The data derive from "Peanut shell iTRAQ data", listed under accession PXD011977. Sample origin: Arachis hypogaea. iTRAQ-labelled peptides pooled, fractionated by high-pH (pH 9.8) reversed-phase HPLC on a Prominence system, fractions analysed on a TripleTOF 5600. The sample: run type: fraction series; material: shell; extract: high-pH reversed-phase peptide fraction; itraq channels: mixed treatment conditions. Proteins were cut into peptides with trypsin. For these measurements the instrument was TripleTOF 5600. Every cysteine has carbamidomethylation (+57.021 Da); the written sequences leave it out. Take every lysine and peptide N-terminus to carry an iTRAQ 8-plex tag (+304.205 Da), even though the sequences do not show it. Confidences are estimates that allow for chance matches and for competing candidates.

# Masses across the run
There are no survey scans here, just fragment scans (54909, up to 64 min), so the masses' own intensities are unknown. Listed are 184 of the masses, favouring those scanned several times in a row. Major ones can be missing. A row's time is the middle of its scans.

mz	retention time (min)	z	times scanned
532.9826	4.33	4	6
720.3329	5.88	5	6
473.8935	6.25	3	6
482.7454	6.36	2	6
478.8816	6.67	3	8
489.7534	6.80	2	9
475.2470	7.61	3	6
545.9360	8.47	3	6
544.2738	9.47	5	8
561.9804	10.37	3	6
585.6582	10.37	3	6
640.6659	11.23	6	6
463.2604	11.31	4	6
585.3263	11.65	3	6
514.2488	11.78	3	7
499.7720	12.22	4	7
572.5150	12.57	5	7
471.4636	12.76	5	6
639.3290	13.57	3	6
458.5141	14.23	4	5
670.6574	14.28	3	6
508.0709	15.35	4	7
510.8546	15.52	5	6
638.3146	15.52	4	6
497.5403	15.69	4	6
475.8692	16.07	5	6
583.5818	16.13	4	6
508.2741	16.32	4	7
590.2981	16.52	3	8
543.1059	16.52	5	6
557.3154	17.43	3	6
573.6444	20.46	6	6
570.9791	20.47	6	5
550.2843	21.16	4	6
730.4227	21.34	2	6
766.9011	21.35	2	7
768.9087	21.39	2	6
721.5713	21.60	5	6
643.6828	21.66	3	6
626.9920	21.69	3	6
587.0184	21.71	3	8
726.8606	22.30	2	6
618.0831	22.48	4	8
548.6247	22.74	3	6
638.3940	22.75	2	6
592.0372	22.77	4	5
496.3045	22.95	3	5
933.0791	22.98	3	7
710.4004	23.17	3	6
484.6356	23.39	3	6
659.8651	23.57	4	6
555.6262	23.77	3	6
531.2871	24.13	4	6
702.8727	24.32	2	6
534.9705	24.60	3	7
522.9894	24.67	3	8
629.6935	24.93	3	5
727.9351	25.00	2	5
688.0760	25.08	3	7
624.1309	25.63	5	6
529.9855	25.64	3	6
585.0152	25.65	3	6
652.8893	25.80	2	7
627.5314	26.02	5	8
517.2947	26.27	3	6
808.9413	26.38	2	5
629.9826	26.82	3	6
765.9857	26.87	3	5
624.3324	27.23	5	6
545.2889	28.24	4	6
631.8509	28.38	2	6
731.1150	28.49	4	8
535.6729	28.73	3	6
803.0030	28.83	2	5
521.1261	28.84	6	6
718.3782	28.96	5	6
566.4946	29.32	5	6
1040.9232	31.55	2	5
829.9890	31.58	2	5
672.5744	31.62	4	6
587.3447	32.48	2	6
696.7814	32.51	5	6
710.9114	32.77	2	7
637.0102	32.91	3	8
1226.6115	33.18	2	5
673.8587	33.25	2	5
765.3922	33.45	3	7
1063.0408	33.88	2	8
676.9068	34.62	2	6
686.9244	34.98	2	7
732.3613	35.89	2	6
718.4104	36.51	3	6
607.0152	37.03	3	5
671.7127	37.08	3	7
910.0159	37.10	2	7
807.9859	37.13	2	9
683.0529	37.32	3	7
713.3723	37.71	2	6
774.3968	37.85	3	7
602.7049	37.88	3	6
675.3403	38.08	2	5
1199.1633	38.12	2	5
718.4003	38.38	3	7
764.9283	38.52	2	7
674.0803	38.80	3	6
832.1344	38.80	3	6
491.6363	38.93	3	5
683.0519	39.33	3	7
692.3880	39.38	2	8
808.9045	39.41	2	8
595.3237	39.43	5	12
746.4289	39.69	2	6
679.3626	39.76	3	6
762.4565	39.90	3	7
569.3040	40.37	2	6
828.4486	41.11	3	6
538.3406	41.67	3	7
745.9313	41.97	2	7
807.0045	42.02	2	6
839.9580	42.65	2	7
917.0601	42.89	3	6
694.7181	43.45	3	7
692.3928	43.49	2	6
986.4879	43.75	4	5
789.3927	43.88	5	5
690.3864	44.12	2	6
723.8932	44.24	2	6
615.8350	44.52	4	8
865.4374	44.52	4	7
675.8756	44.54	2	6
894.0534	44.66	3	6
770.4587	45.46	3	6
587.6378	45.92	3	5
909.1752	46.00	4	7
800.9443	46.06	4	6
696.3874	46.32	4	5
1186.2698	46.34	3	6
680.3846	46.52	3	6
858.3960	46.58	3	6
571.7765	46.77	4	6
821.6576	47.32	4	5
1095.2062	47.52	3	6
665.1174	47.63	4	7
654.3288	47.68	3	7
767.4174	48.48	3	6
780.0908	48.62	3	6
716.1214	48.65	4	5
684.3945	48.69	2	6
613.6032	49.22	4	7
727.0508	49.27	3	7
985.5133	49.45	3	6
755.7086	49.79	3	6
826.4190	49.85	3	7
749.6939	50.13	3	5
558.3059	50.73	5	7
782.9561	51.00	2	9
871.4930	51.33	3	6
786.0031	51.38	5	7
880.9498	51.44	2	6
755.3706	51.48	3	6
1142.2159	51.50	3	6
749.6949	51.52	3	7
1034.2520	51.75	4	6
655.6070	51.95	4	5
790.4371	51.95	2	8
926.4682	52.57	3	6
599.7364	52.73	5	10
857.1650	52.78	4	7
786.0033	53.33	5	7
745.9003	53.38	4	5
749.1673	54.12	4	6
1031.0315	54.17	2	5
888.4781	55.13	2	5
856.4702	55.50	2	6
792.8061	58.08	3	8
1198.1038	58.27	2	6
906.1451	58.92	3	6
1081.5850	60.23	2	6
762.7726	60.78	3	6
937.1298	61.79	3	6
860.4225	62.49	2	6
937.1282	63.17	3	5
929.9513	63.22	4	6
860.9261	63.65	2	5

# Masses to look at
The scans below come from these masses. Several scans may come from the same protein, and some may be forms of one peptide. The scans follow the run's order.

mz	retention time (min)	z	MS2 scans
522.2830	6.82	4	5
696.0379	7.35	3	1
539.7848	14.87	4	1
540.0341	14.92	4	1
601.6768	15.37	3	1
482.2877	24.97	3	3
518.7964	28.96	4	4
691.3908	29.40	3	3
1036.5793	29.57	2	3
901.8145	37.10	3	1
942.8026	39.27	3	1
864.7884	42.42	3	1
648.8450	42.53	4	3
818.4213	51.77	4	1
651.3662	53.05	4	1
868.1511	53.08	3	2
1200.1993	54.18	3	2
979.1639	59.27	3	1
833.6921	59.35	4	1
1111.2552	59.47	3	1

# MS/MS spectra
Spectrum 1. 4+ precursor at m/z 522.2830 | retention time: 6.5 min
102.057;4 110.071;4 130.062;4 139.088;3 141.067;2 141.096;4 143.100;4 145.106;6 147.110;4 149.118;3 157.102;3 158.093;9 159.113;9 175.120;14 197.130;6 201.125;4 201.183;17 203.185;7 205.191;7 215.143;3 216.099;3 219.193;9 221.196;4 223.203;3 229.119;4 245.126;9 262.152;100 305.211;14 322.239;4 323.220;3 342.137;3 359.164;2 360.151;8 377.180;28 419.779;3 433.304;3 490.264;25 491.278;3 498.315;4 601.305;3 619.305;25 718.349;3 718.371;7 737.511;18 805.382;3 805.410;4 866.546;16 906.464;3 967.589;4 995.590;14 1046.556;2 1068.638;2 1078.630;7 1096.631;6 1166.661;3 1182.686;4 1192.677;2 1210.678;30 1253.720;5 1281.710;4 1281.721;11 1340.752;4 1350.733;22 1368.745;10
What it could be:
  KEETNASVELN(deam)SR, firm
Protein: protein disulfide-isomerase (Ahy_A07g031686, A0A445C4N5)
Explained peaks: y1 at 175.120, y2 at 262.152, y3 at 377.180, y4 at 490.264, y5 at 619.305, y6 at 718.371, y7 at 805.410, b1 at 737.511, b2 at 866.546, b3 at 995.590, b4 at 1096.631, b5 at 1210.678, b6 at 1281.721, b7 at 1368.745, y1-NH3 at 158.093, y2-NH3 at 245.126, y3-H2O at 359.164, y3-NH3 at 360.151, y5-H2O at 601.305, b4-H2O at 1078.630, b5-H2O at 1192.677, b7-H2O at 1350.733, a3 at 967.589, a5 at 1182.686, a6 at 1253.720, a7 at 1340.752, internal VE-CO at 201.125, internal TN at 216.099, internal VE at 229.119, tag ion at 305.211

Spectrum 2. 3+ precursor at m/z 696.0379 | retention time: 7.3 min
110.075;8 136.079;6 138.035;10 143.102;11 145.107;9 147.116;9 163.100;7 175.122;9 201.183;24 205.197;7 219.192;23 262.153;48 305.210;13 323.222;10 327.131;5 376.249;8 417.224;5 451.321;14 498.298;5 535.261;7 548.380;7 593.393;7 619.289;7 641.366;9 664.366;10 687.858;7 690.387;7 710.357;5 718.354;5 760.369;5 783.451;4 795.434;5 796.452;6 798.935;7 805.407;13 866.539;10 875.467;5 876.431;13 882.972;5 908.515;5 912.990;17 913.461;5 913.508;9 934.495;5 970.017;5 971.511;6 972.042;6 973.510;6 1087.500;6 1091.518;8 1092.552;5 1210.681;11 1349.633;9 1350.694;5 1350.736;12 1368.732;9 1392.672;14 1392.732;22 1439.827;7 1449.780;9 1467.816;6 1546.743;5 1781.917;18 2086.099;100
The same neutral mass as scan 1, at another charge. Recurring here: scan 1's b2, b5, b7, y1, y2 and y7.
What it could be:
  KEETNASVELN(deam)SR, firm
Protein: protein disulfide-isomerase (Ahy_A07g031686, A0A445C4N5)
Explained peaks: y1 at 175.122, y2 at 262.153, y7 at 805.407, y8 at 876.431, y10 at 1091.518, y12 at 1349.633, b2 at 866.539, b3 2+ at 498.298, b5 at 1210.681, b6 2+ at 641.366, b7 at 1368.732, b8 at 1467.816, b9 2+ at 798.935, b11 2+ at 912.990, b7-H2O at 1350.736, b8-H2O at 1449.780, a8 at 1439.827, tag ion at 305.210

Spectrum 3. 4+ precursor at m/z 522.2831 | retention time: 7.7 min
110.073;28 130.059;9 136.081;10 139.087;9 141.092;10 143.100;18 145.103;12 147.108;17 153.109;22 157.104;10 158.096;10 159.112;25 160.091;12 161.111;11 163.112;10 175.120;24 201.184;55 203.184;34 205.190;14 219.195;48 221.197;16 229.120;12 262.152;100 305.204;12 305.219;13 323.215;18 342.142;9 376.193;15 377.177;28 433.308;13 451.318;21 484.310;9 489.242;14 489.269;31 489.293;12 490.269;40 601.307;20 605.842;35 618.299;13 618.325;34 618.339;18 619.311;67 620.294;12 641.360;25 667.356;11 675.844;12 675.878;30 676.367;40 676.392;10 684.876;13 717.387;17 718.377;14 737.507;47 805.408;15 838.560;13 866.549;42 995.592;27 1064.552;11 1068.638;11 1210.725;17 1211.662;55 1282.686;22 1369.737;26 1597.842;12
The same precursor as scan 1. The peaks in common include that scan's b3, y1, y2, y3, y4, y5, y6 and y7.
What it could be:
  KEETNASVELN(deam)SR, good
  KEETNASVELNSR at M+1, speculative
Protein: protein disulfide-isomerase (Ahy_A07g031686, A0A445C4N5)
Explained peaks under the best match: y1 at 175.120, y2 at 262.152, y3 at 377.177, y4 at 490.269, y5 at 619.311, y6 at 718.377, y7 at 805.408, b1 at 737.507, b2 at 866.549, b3 at 995.592, b5 2+ at 605.842, b6 2+ at 641.360, b7 2+ at 684.876, b3-H2O 2+ at 489.293, b7-H2O 2+ at 675.878, b7-NH3 2+ at 676.367, a2 at 838.560

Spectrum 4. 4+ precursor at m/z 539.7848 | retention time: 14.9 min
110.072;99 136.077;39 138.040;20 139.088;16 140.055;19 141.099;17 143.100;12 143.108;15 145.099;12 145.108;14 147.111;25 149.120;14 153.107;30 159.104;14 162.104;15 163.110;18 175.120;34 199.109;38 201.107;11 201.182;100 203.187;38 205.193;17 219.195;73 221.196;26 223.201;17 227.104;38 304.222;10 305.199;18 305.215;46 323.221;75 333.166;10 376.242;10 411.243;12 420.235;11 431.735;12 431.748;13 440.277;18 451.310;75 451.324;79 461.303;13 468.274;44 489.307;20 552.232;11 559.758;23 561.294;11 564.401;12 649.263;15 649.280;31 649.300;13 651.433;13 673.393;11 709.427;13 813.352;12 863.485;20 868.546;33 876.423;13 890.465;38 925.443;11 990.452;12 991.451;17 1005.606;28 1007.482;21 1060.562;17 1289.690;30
What it could be:
  MKHPELYPMMDR, firm
Protein: Patatin (Ahy_Scaffold1g107416, A0A444WVN5)
Explained peaks: y1 at 175.120, y4 at 552.232, y5 at 649.280, y7 at 925.443, b2 at 868.546, b3 at 1005.606, b5 3+ at 411.243, immonium H at 110.072, immonium Y at 136.077, tag ion at 305.215

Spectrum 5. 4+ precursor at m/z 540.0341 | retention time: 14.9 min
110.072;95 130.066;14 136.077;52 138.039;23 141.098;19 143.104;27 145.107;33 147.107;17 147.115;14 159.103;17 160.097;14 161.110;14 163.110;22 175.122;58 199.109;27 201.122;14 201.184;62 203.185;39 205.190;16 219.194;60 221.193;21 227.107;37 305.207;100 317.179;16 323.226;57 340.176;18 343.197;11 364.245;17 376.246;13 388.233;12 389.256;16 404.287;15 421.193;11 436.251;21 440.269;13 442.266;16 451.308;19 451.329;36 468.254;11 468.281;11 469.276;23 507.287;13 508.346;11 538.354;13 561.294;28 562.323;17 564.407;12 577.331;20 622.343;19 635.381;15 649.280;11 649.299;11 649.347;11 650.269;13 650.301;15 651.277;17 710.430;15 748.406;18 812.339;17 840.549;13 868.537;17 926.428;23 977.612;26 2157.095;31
What it could be:
  MKHPELYPMMDR at M+1, tentative
Protein: Patatin (Ahy_Scaffold1g107416, A0A444WVN5), if the peptide is right
Explained peaks: y1 at 175.122, y3 at 421.193, y5 at 649.280, y6 at 812.339, b1 at 436.251, b2 at 868.537, a2 at 840.549, a3 at 977.612, immonium H at 110.072, immonium Y at 136.077

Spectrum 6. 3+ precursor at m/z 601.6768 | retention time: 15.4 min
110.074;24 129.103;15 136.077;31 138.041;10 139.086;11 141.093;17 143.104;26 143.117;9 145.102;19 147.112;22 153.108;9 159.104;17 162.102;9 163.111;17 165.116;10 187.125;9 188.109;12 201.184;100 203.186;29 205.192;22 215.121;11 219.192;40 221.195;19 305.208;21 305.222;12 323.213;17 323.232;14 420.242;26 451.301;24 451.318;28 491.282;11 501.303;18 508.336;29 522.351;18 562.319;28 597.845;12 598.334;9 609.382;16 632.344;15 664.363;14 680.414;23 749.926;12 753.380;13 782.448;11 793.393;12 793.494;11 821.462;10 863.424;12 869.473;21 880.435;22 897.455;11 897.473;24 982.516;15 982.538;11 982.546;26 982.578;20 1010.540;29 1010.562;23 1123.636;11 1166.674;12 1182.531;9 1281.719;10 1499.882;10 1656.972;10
What it could be:
  GRYESLLASAK, fair
Protein: glutathione transferase (Ahy_A04g019674, A0A444ZNA3), if the peptide is right
Explained peaks: y1 at 451.318, y2 at 522.351, y3 at 609.382, y4 at 680.414, y5 at 793.494, b5 at 897.473, b6 at 1010.562, b7 at 1123.636, b7 2+ at 562.319, b8 2+ at 597.845, b9 at 1281.719, b2-NH3 at 501.303, b3-NH3 at 664.363, b5-NH3 at 880.435, b9-H2O 2+ at 632.344, a5 at 869.473, immonium Y at 136.077

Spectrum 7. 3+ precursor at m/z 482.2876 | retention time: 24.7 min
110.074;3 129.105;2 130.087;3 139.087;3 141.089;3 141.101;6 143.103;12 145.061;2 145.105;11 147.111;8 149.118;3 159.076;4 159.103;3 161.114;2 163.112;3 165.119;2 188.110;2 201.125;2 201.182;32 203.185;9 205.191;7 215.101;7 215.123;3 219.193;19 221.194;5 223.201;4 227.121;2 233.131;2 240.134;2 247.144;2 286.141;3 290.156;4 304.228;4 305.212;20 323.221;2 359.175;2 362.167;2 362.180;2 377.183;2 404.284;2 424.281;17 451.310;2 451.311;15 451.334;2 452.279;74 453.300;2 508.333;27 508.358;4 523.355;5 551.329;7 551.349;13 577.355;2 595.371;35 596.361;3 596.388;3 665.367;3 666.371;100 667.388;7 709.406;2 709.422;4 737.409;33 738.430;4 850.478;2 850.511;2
What it could be:
  FVDALSGK, firm
Protein: aldehyde dehydrogenase (NAD(+)) (Ahy_B03g062736, A0A444ZVP7)
Explained peaks: y1 at 451.311, y2 at 508.333, y3 at 595.371, b1 at 452.279, b2 at 551.349, b3 at 666.371, b4 at 737.409, b5 at 850.511, y3-H2O at 577.355, a1 at 424.281, a2 at 523.355, internal SG at 145.061, internal VD at 215.101, tag ion at 305.212

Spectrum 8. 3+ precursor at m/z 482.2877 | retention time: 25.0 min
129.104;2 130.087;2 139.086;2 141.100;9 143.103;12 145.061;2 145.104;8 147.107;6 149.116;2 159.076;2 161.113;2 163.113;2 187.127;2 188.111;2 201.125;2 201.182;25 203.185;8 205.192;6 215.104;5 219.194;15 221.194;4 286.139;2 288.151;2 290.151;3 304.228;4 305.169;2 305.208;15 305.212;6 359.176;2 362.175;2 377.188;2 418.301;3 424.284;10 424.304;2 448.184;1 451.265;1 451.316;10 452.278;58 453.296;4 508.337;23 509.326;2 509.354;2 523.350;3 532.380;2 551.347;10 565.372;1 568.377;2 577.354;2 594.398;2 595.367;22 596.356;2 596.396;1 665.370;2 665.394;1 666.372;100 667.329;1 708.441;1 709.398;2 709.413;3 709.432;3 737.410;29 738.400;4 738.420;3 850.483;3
Same precursor as scan 7 and at about the same time. Recurring here: scan 7's b1, b2, b3, b4, y1, y2 and y3.
What it could be:
  FVDALSGK, firm
Protein: aldehyde dehydrogenase (NAD(+)) (Ahy_B03g062736, A0A444ZVP7)
Explained peaks: y1 at 451.316, y2 at 508.337, y3 at 595.367, b1 at 452.278, b2 at 551.347, b3 at 666.372, b4 at 737.410, y3-H2O at 577.354, a1 at 424.284, a2 at 523.350, a4 at 709.413, internal SG at 145.061, internal VDA at 286.139, tag ion at 305.212, b4 iso1 at 738.420

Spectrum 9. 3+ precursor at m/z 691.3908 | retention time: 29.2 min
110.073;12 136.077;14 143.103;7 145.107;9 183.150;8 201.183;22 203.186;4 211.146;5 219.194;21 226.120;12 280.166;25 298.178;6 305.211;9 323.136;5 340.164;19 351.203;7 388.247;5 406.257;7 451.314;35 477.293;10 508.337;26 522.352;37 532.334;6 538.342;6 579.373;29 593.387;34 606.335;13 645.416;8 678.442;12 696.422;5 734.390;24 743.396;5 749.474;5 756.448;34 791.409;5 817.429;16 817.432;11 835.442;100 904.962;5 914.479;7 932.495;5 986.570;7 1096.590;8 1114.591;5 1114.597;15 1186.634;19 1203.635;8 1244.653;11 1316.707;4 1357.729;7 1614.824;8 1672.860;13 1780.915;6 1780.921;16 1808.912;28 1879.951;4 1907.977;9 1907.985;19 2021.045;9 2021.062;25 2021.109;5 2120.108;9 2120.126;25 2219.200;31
What it could be:
  TAEQTPLSALYAAK, firm
Protein: aldehyde dehydrogenase (NAD(+)) (Ahy_B03g062736, A0A444ZVP7)
Explained peaks: y1 at 451.314, y2 at 522.352, y3 at 593.387, y4 at 756.448, b1 at 406.257, b2 at 477.293, b3 at 606.335, b4 at 734.390, b5 at 835.442, b6 at 932.495, b9 at 1203.635, b5-H2O at 817.432, b6-H2O at 914.479, b8-H2O at 1114.597, immonium Y at 136.077, tag ion at 305.211

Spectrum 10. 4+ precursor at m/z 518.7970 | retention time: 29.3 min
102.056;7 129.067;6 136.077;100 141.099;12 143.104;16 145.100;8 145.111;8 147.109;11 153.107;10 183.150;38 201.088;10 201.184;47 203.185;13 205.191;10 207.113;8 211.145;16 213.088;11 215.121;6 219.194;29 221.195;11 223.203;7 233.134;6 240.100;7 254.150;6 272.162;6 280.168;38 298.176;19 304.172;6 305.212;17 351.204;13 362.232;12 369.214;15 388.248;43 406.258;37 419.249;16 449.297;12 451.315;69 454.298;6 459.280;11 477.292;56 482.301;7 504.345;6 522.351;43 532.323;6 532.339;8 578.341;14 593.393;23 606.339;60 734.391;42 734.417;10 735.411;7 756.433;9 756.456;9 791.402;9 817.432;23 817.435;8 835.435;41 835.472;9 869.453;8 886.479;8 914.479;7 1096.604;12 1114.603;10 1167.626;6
Same neutral mass as scan 9, in a different charge state and at about the same time. Recurring here: scan 9's b2, b3, b4, b5, y1, y2, y3 and y4.
What it could be:
  TAEQTPLSALYAAK, firm
Protein: aldehyde dehydrogenase (NAD(+)) (Ahy_B03g062736, A0A444ZVP7)
Explained peaks: y1 at 451.315, y2 at 522.351, y3 at 593.393, y4 at 756.456, b1 at 406.258, b2 at 477.292, b3 at 606.339, b4 at 734.391, b5 at 835.435, y2-H2O at 504.345, b2-H2O at 459.280, b5-H2O at 817.435, b6-H2O at 914.479, b8-H2O at 1114.603, a2 at 449.297, a3 at 578.341, internal PLS at 298.176, immonium E at 102.056, immonium Y at 136.077, tag ion at 305.212

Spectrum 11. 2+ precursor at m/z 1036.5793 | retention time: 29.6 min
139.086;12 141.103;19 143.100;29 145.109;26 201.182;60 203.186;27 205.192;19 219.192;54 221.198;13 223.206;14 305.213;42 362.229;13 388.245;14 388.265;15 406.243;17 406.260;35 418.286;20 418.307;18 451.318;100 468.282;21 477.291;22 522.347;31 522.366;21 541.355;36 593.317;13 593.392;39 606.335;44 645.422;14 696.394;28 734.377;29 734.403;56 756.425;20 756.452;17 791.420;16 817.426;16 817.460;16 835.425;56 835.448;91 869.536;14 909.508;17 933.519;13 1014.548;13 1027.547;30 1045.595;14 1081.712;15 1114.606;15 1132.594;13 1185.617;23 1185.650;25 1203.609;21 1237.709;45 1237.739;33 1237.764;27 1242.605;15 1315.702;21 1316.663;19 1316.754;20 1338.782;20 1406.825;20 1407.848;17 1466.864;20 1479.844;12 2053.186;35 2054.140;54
The same neutral mass as scan 9, in a different charge state and at about the same time. Shared peaks include scan 9's b2, b3, b4, b5, y1, y2, y3 and y4.
What it could be:
  TAEQTPLSALYAAK, firm
Protein: aldehyde dehydrogenase (NAD(+)) (Ahy_B03g062736, A0A444ZVP7)
Explained peaks: y1 at 451.318, y2 at 522.347, y3 at 593.392, y4 at 756.452, y5 at 869.536, y9 at 1237.739, y10 at 1338.782, y11 at 1466.864, b1 at 406.260, b2 at 477.291, b3 at 606.335, b4 at 734.403, b5 at 835.448, b7 at 1045.595, b8 at 1132.594, b10 at 1316.754, b5-H2O at 817.426, b8-H2O at 1114.606, b9-H2O at 1185.650, tag ion at 305.213

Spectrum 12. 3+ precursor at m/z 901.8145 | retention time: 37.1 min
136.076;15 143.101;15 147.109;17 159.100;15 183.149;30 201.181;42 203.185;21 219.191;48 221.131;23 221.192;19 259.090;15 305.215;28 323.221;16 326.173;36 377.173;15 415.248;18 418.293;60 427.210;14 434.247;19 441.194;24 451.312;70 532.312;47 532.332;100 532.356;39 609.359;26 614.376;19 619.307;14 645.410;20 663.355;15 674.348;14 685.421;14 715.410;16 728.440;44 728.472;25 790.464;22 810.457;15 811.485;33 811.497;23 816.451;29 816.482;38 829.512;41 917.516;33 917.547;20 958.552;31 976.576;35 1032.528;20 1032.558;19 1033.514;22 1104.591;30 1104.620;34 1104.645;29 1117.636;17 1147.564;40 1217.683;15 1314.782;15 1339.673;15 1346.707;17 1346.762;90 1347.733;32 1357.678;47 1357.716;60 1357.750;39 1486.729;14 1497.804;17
What it could be:
  INPVTFQLEPIDN(deam)TTTYK, firm
Protein: Patatin (Ahy_Scaffold1g107416, A0A444WVN5)
Explained peaks: y1 at 451.312, y2 at 614.376, y4 at 816.482, y5 at 917.516, y6 at 1032.558, y7 at 1147.564, y9 at 1357.716, y10 at 1486.729, b1 at 418.293, b2 at 532.332, b4 at 728.472, b5 at 829.512, b6 at 976.576, b7 at 1104.645, b9 at 1346.762, b5-H2O at 811.497, b6-H2O at 958.552, internal PID at 326.173, internal PIDN(deam) at 441.194, immonium Y at 136.076, tag ion at 305.215

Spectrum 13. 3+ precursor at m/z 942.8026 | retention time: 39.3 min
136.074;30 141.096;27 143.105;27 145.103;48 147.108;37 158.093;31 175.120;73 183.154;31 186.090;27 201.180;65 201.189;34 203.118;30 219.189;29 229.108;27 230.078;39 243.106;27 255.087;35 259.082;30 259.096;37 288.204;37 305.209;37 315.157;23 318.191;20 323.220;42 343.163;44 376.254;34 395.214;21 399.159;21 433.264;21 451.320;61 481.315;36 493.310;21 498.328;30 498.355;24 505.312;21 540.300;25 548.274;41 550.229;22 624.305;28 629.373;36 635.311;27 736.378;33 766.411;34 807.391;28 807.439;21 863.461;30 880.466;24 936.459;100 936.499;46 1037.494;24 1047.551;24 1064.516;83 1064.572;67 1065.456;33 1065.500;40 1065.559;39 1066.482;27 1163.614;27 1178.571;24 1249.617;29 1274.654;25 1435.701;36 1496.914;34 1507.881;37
What it could be:
  AGDSTAEELANATQVQGSYMPILR, firm
Protein: 60S ribosomal protein L13 (Ahy_B08g093597, A0A444Y6G7)
Explained peaks: y1 at 175.120, y2 at 288.204, y5 at 629.373, y8 at 936.499, y9 at 1064.572, y10 at 1163.614, b1 at 376.254, b2 at 433.264, b5 at 736.378, b7 at 936.459, b8 at 1065.500, b9 at 1178.571, b10 at 1249.617, y1-NH3 at 158.093, y4-NH3 at 481.315, y11-NH3 at 1274.654, immonium Y at 136.074

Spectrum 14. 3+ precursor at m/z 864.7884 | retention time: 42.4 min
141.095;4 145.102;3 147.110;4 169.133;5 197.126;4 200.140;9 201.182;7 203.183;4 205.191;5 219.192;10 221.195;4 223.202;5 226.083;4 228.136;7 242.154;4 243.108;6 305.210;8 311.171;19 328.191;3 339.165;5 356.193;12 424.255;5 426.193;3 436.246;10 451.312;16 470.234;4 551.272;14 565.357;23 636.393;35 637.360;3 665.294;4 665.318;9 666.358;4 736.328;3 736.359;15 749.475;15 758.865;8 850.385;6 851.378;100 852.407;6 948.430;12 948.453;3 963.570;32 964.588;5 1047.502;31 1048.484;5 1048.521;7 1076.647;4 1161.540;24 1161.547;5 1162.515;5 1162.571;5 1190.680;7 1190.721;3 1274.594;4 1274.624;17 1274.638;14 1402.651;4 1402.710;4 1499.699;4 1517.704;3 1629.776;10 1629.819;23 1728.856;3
What it could be:
  MDNADPVNLQNLVDIANK, firm
Protein: Patatin (Ahy_Scaffold1g107416, A0A444WVN5)
Explained peaks: y1 at 451.312, y2 at 565.357, y3 at 636.393, y4 at 749.475, y6 at 963.570, y7 at 1076.647, y8 at 1190.721, b1 at 436.246, b2 at 551.272, b3 at 665.318, b4 at 736.359, b5 at 851.378, b6 at 948.430, b7 at 1047.502, b8 at 1161.547, b9 at 1274.638, b10 at 1402.710, b12 at 1629.819, b13 at 1728.856, b11-NH3 at 1499.699, internal PV-CO at 169.133, internal PV at 197.126, internal QN at 243.108, internal PVN at 311.171, internal NLQ at 356.193, internal PVNL at 424.255, internal DPVN at 426.193, internal NLQN at 470.234, tag ion at 305.210

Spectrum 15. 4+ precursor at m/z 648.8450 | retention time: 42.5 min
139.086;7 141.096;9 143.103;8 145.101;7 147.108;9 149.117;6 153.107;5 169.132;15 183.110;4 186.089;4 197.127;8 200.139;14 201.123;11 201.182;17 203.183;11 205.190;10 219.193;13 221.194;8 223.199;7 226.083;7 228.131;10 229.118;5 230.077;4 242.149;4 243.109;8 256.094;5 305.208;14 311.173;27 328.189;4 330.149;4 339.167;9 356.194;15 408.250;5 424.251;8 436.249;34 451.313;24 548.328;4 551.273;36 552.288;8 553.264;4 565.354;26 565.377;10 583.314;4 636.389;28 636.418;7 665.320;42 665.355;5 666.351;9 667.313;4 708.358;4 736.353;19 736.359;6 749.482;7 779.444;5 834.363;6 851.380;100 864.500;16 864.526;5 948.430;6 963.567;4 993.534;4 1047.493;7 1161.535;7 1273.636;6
Same neutral mass as scan 14, in a different charge state and at about the same time. Shared peaks include that scan's b6, b7, b8, y1, y2, y3, y4 and y6.
What it could be:
  MDNADPVNLQNLVDIANK, firm
Protein: Patatin (Ahy_Scaffold1g107416, A0A444WVN5)
Explained peaks: y1 at 451.313, y2 at 565.354, y3 at 636.389, y4 at 749.482, y5 at 864.500, y6 at 963.567, b1 at 436.249, b2 at 551.273, b3 at 665.320, b4 at 736.359, b5 at 851.380, b6 at 948.430, b7 at 1047.493, b8 at 1161.535, y2-NH3 at 548.328, b5-NH3 at 834.363, a1 at 408.250, a4 at 708.358, internal PV-CO at 169.132, internal PV at 197.127, internal NL-CO at 200.139, internal NL at 228.131, internal DN at 230.077, internal LQ at 242.149, internal PVNL at 424.251, internal PVNLQN at 666.351, tag ion at 305.208

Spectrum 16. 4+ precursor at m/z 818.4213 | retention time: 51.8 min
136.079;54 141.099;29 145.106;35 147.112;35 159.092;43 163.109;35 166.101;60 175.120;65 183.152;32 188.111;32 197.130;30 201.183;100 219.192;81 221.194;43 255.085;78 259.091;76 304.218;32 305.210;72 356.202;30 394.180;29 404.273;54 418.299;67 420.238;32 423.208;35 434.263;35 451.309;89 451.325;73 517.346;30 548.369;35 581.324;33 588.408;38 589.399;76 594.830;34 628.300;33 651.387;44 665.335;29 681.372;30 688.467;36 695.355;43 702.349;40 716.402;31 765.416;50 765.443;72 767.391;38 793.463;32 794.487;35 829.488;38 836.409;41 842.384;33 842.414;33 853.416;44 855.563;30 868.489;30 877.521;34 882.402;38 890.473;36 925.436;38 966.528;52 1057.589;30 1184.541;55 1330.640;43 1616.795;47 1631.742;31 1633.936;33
What it could be:
  EFNM(ox)IDGGAAAGNPVLVSLSELGQEK, good
Protein: Patatin (Ahy_Scaffold1g107416, A0A444WVN5)
Explained peaks: y1 at 451.325, y4 at 765.443, b1 at 434.263, b2 at 581.324, b3 at 695.355, b4 at 842.414, b8 at 1184.541

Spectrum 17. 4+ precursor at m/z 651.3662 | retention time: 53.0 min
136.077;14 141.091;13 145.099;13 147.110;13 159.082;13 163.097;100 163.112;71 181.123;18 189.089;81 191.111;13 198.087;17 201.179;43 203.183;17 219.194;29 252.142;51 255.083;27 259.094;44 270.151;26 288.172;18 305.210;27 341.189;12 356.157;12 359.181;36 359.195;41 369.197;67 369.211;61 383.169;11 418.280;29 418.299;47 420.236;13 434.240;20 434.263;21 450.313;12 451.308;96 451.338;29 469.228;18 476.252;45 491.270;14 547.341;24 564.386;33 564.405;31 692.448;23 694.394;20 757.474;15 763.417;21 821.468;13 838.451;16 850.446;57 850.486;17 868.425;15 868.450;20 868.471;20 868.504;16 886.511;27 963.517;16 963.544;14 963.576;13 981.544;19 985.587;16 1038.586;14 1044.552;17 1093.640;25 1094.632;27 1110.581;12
What it could be:
  ELFSSILLAGGTASMQQLK, good
Protein: Actin-related protein 4 (Ahy_B09g095325, A0A444XDK0)
Explained peaks: y2 at 564.405, y3 at 692.448, y6 at 1038.586, b1 at 434.263, b2 at 547.341, b5 at 868.471, b6 at 981.544, b7 at 1094.632, b4-H2O at 763.417, b5-H2O at 850.446, b6-H2O at 963.544, tag ion at 305.210

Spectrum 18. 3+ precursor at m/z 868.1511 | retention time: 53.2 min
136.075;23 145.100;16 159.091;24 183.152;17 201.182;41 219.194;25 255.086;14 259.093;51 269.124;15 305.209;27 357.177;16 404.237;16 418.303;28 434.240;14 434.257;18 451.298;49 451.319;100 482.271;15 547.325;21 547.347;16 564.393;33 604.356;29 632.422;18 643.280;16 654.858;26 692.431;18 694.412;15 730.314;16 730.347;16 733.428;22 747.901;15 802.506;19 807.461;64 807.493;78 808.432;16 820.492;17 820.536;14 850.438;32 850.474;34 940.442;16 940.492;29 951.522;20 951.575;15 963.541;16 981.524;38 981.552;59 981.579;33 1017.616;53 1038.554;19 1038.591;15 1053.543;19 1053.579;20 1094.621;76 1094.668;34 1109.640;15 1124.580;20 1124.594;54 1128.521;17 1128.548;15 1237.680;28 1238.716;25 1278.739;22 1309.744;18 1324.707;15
The same neutral mass as scan 17, in a different charge state and at about the same time. Shared peaks include scan 17's b1, b2, b6, b7, y2 and y6.
What it could be:
  ELFSSILLAGGTASMQQLK, firm
Protein: Actin-related protein 4 (Ahy_B09g095325, A0A444XDK0)
Explained peaks: y1 at 451.319, y2 at 564.393, y5 at 951.575, y6 at 1038.591, y7 at 1109.640, y10 at 1324.707, b1 at 434.257, b2 at 547.347, b3 at 694.412, b6 at 981.552, b7 at 1094.621, b9 at 1278.739, y4-H2O at 802.506, b5-H2O at 850.474, b6-H2O at 963.541

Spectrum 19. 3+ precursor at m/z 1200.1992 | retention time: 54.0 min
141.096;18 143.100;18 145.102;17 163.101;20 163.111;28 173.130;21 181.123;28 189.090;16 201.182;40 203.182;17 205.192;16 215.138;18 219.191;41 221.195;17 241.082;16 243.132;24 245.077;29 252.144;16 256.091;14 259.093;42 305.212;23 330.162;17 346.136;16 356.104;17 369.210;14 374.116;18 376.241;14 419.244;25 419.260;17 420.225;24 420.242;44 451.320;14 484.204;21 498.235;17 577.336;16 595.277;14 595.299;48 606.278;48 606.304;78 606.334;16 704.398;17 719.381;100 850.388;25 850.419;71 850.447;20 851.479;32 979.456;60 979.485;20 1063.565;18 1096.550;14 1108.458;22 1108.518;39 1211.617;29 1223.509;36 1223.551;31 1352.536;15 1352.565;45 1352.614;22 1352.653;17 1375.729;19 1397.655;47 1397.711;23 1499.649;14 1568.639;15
What it could be:
  DGEIMEEDEFSLEELMGEDSSNKDEL, good
Protein: protein disulfide-isomerase (Ahy_A07g031686, A0A445C4N5)
Explained peaks: y8 at 1211.617, y10 at 1397.655, b1 at 420.242, b3 at 606.304, b4 at 719.381, b5 at 850.419, b6 at 979.485, b7 at 1108.518, b8 at 1223.551, b9 at 1352.565, b10 at 1499.649, y2-H2O at 243.132, internal EED at 374.116, tag ion at 305.212

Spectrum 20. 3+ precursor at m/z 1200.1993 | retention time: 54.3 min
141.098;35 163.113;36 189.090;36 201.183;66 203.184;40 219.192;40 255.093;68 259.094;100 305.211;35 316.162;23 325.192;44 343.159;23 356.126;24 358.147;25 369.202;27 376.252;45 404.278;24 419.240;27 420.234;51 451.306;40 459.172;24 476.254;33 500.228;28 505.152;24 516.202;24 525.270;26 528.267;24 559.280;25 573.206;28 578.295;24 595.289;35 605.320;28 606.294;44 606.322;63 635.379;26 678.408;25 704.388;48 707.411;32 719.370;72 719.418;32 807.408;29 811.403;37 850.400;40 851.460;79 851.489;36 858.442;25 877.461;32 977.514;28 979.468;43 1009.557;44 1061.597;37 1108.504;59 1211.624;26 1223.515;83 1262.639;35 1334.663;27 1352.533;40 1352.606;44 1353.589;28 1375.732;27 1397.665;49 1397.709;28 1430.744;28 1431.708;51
The same precursor as scan 19 and at about the same time. The peaks in common include that scan's b1, b3, b6, b7, y8 and y10.
What it could be:
  DGEIMEEDEFSLEELMGEDSSNKDEL, good
Protein: protein disulfide-isomerase (Ahy_A07g031686, A0A445C4N5)
Explained peaks: y6 at 1009.557, y8 at 1211.624, y10 at 1397.665, b1 at 420.234, b3 at 606.294, b6 at 979.468, b7 at 1108.504, b9 at 1352.606, tag ion at 305.211

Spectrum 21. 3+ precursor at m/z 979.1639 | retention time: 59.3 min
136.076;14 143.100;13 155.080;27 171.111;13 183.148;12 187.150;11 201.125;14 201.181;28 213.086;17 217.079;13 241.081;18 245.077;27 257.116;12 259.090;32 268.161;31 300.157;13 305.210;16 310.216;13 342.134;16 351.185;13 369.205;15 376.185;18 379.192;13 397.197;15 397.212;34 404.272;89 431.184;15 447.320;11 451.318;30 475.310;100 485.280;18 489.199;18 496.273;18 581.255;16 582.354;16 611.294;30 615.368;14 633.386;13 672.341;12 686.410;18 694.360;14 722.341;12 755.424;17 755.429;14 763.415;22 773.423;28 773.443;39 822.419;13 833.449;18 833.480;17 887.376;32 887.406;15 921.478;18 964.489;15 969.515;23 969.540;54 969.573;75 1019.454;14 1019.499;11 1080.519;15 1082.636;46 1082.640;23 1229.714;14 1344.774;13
What it could be:
  VAPNSPVIFDVSLEYIPGLEVDEE, good
Protein: peptidylprolyl isomerase (Ahy_B03g068191, A0A445A8X8)
Explained peaks: y8 at 887.406, b2 at 475.310, b4 at 686.410, b5 at 773.443, b7 at 969.573, b8 at 1082.640, b9 at 1229.714, y2-H2O at 259.090, b5-H2O at 755.429, a2 at 447.320, internal IFD at 376.185, internal PGLEV at 496.273, immonium Y at 136.076, tag ion at 305.210

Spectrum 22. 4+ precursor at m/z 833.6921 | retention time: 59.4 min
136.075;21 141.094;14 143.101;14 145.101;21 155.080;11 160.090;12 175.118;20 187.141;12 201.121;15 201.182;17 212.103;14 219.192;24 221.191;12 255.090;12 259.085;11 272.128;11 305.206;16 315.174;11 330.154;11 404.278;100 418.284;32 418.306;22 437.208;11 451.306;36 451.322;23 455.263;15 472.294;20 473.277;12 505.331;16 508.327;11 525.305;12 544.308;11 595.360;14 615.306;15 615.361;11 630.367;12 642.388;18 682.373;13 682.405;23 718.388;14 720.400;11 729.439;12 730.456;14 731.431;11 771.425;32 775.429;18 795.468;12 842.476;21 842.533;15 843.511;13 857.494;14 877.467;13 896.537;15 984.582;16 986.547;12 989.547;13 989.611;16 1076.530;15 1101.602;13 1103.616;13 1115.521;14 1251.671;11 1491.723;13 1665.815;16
What it could be:
  IPDVLFNPSLVQTIPGMESFAEVAPSIR, good
Protein: a variant or close relative of Actin-related protein 4 (Ahy_B09g095325, A0A444XDK0)
Explained peaks: y1 at 175.118, y4 at 472.294, y6 at 642.388, y7 at 771.425, y8 at 842.476, y9 at 989.547, b3 at 630.367, b4 at 729.439, b5 at 842.533, b6 at 989.611, y4-NH3 at 455.263, y5-H2O at 525.305

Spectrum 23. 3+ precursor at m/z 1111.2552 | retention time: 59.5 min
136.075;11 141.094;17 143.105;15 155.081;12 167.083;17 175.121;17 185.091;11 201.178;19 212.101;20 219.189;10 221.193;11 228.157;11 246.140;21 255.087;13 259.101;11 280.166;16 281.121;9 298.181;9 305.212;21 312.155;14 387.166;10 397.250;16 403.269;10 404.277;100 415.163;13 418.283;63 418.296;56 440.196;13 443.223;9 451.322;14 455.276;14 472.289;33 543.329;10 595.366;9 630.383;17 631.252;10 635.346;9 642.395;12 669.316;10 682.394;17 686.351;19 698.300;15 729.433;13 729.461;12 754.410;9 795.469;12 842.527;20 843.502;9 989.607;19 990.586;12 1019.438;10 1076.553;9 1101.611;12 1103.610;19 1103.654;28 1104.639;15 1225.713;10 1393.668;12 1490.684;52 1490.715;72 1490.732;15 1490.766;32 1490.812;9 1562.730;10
Same neutral mass as scan 22, at another charge and at about the same time. Recurring here: scan 22's b4, b5, b6, y1, y4 and y6.
What it could be:
  IPDVLFNPSLVQTIPGMESFAEVAPSIR, good
Protein: a variant or close relative of Actin-related protein 4 (Ahy_B09g095325, A0A444XDK0)
Explained peaks: y1 at 175.121, y4 at 472.289, y5 at 543.329, y6 at 642.395, y10 at 1076.553, y13 at 1393.668, y14 at 1490.732, b1 at 418.296, b3 at 630.383, b4 at 729.433, b5 at 842.527, b6 at 989.607, b7 at 1103.654, y7-NH3 at 754.410, internal PDV at 312.155, internal PGME at 415.163, internal PDVLFN at 686.351, tag ion at 305.212

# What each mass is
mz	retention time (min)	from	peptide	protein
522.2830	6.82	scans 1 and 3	KEETNASVELN(deam)SR	protein disulfide-isomerase (A0A445C4N5)
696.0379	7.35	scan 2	KEETNASVELN(deam)SR	protein disulfide-isomerase (A0A445C4N5)
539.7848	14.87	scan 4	MKHPELYPMMDR	Patatin (A0A444WVN5)
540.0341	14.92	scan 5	MKHPELYPMMDR at M+1 (uncertain)	Patatin (A0A444WVN5), if the peptide is right
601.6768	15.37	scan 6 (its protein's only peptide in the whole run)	GRYESLLASAK (uncertain)	glutathione transferase (A0A444ZNA3), if the peptide is right (rests on one peptide)
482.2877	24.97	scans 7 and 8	FVDALSGK	aldehyde dehydrogenase (NAD(+)) (A0A444ZVP7)
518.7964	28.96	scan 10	TAEQTPLSALYAAK	aldehyde dehydrogenase (NAD(+)) (A0A444ZVP7)
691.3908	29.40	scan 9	TAEQTPLSALYAAK	aldehyde dehydrogenase (NAD(+)) (A0A444ZVP7)
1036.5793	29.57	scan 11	TAEQTPLSALYAAK	aldehyde dehydrogenase (NAD(+)) (A0A444ZVP7)
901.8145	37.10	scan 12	INPVTFQLEPIDN(deam)TTTYK	Patatin (A0A444WVN5)
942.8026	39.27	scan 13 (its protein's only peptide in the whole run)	AGDSTAEELANATQVQGSYMPILR	60S ribosomal protein L13 (A0A444Y6G7) (rests on one peptide)
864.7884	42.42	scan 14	MDNADPVNLQNLVDIANK	Patatin (A0A444WVN5)
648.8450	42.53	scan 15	MDNADPVNLQNLVDIANK	Patatin (A0A444WVN5)
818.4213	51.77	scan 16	EFNM(ox)IDGGAAAGNPVLVSLSELGQEK	Patatin (A0A444WVN5)
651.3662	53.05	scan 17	ELFSSILLAGGTASMQQLK	Actin-related protein 4 (A0A444XDK0)
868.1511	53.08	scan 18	ELFSSILLAGGTASMQQLK	Actin-related protein 4 (A0A444XDK0)
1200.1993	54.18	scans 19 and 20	DGEIMEEDEFSLEELMGEDSSNKDEL	protein disulfide-isomerase (A0A445C4N5)
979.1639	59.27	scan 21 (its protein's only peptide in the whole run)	VAPNSPVIFDVSLEYIPGLEVDEE	peptidylprolyl isomerase (A0A445A8X8) (rests on one peptide)
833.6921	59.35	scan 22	IPDVLFNPSLVQTIPGMESFAEVAPSIR	a variant or close relative of Actin-related protein 4 (A0A444XDK0)
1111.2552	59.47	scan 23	IPDVLFNPSLVQTIPGMESFAEVAPSIR	a variant or close relative of Actin-related protein 4 (A0A444XDK0)

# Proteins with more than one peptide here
- Scans 1, 2, 3, 19 and 20: 2 peptides of protein disulfide-isomerase (Ahy_A07g031686, A0A445C4N5). These scans cover residues 158-170 and 413-438 of its 438 residues.
- Scans 4, 12, 14, 15 and 16: 4 peptides of Patatin (Ahy_Scaffold1g107416, A0A444WVN5). These scans cover residues 203-240, 337-354 and 363-380 of its 406 residues. Scan 5 may belong here too.
- Scans 7, 8, 9, 10 and 11: 2 peptides of aldehyde dehydrogenase (NAD(+)) (Ahy_B03g062736, A0A444ZVP7). These scans cover residues 92-99 and 256-269 of its 564 residues.
- Scans 17, 18, 22 and 23: 2 peptides of Actin-related protein 4 (Ahy_B09g095325, A0A444XDK0) or of its close relatives.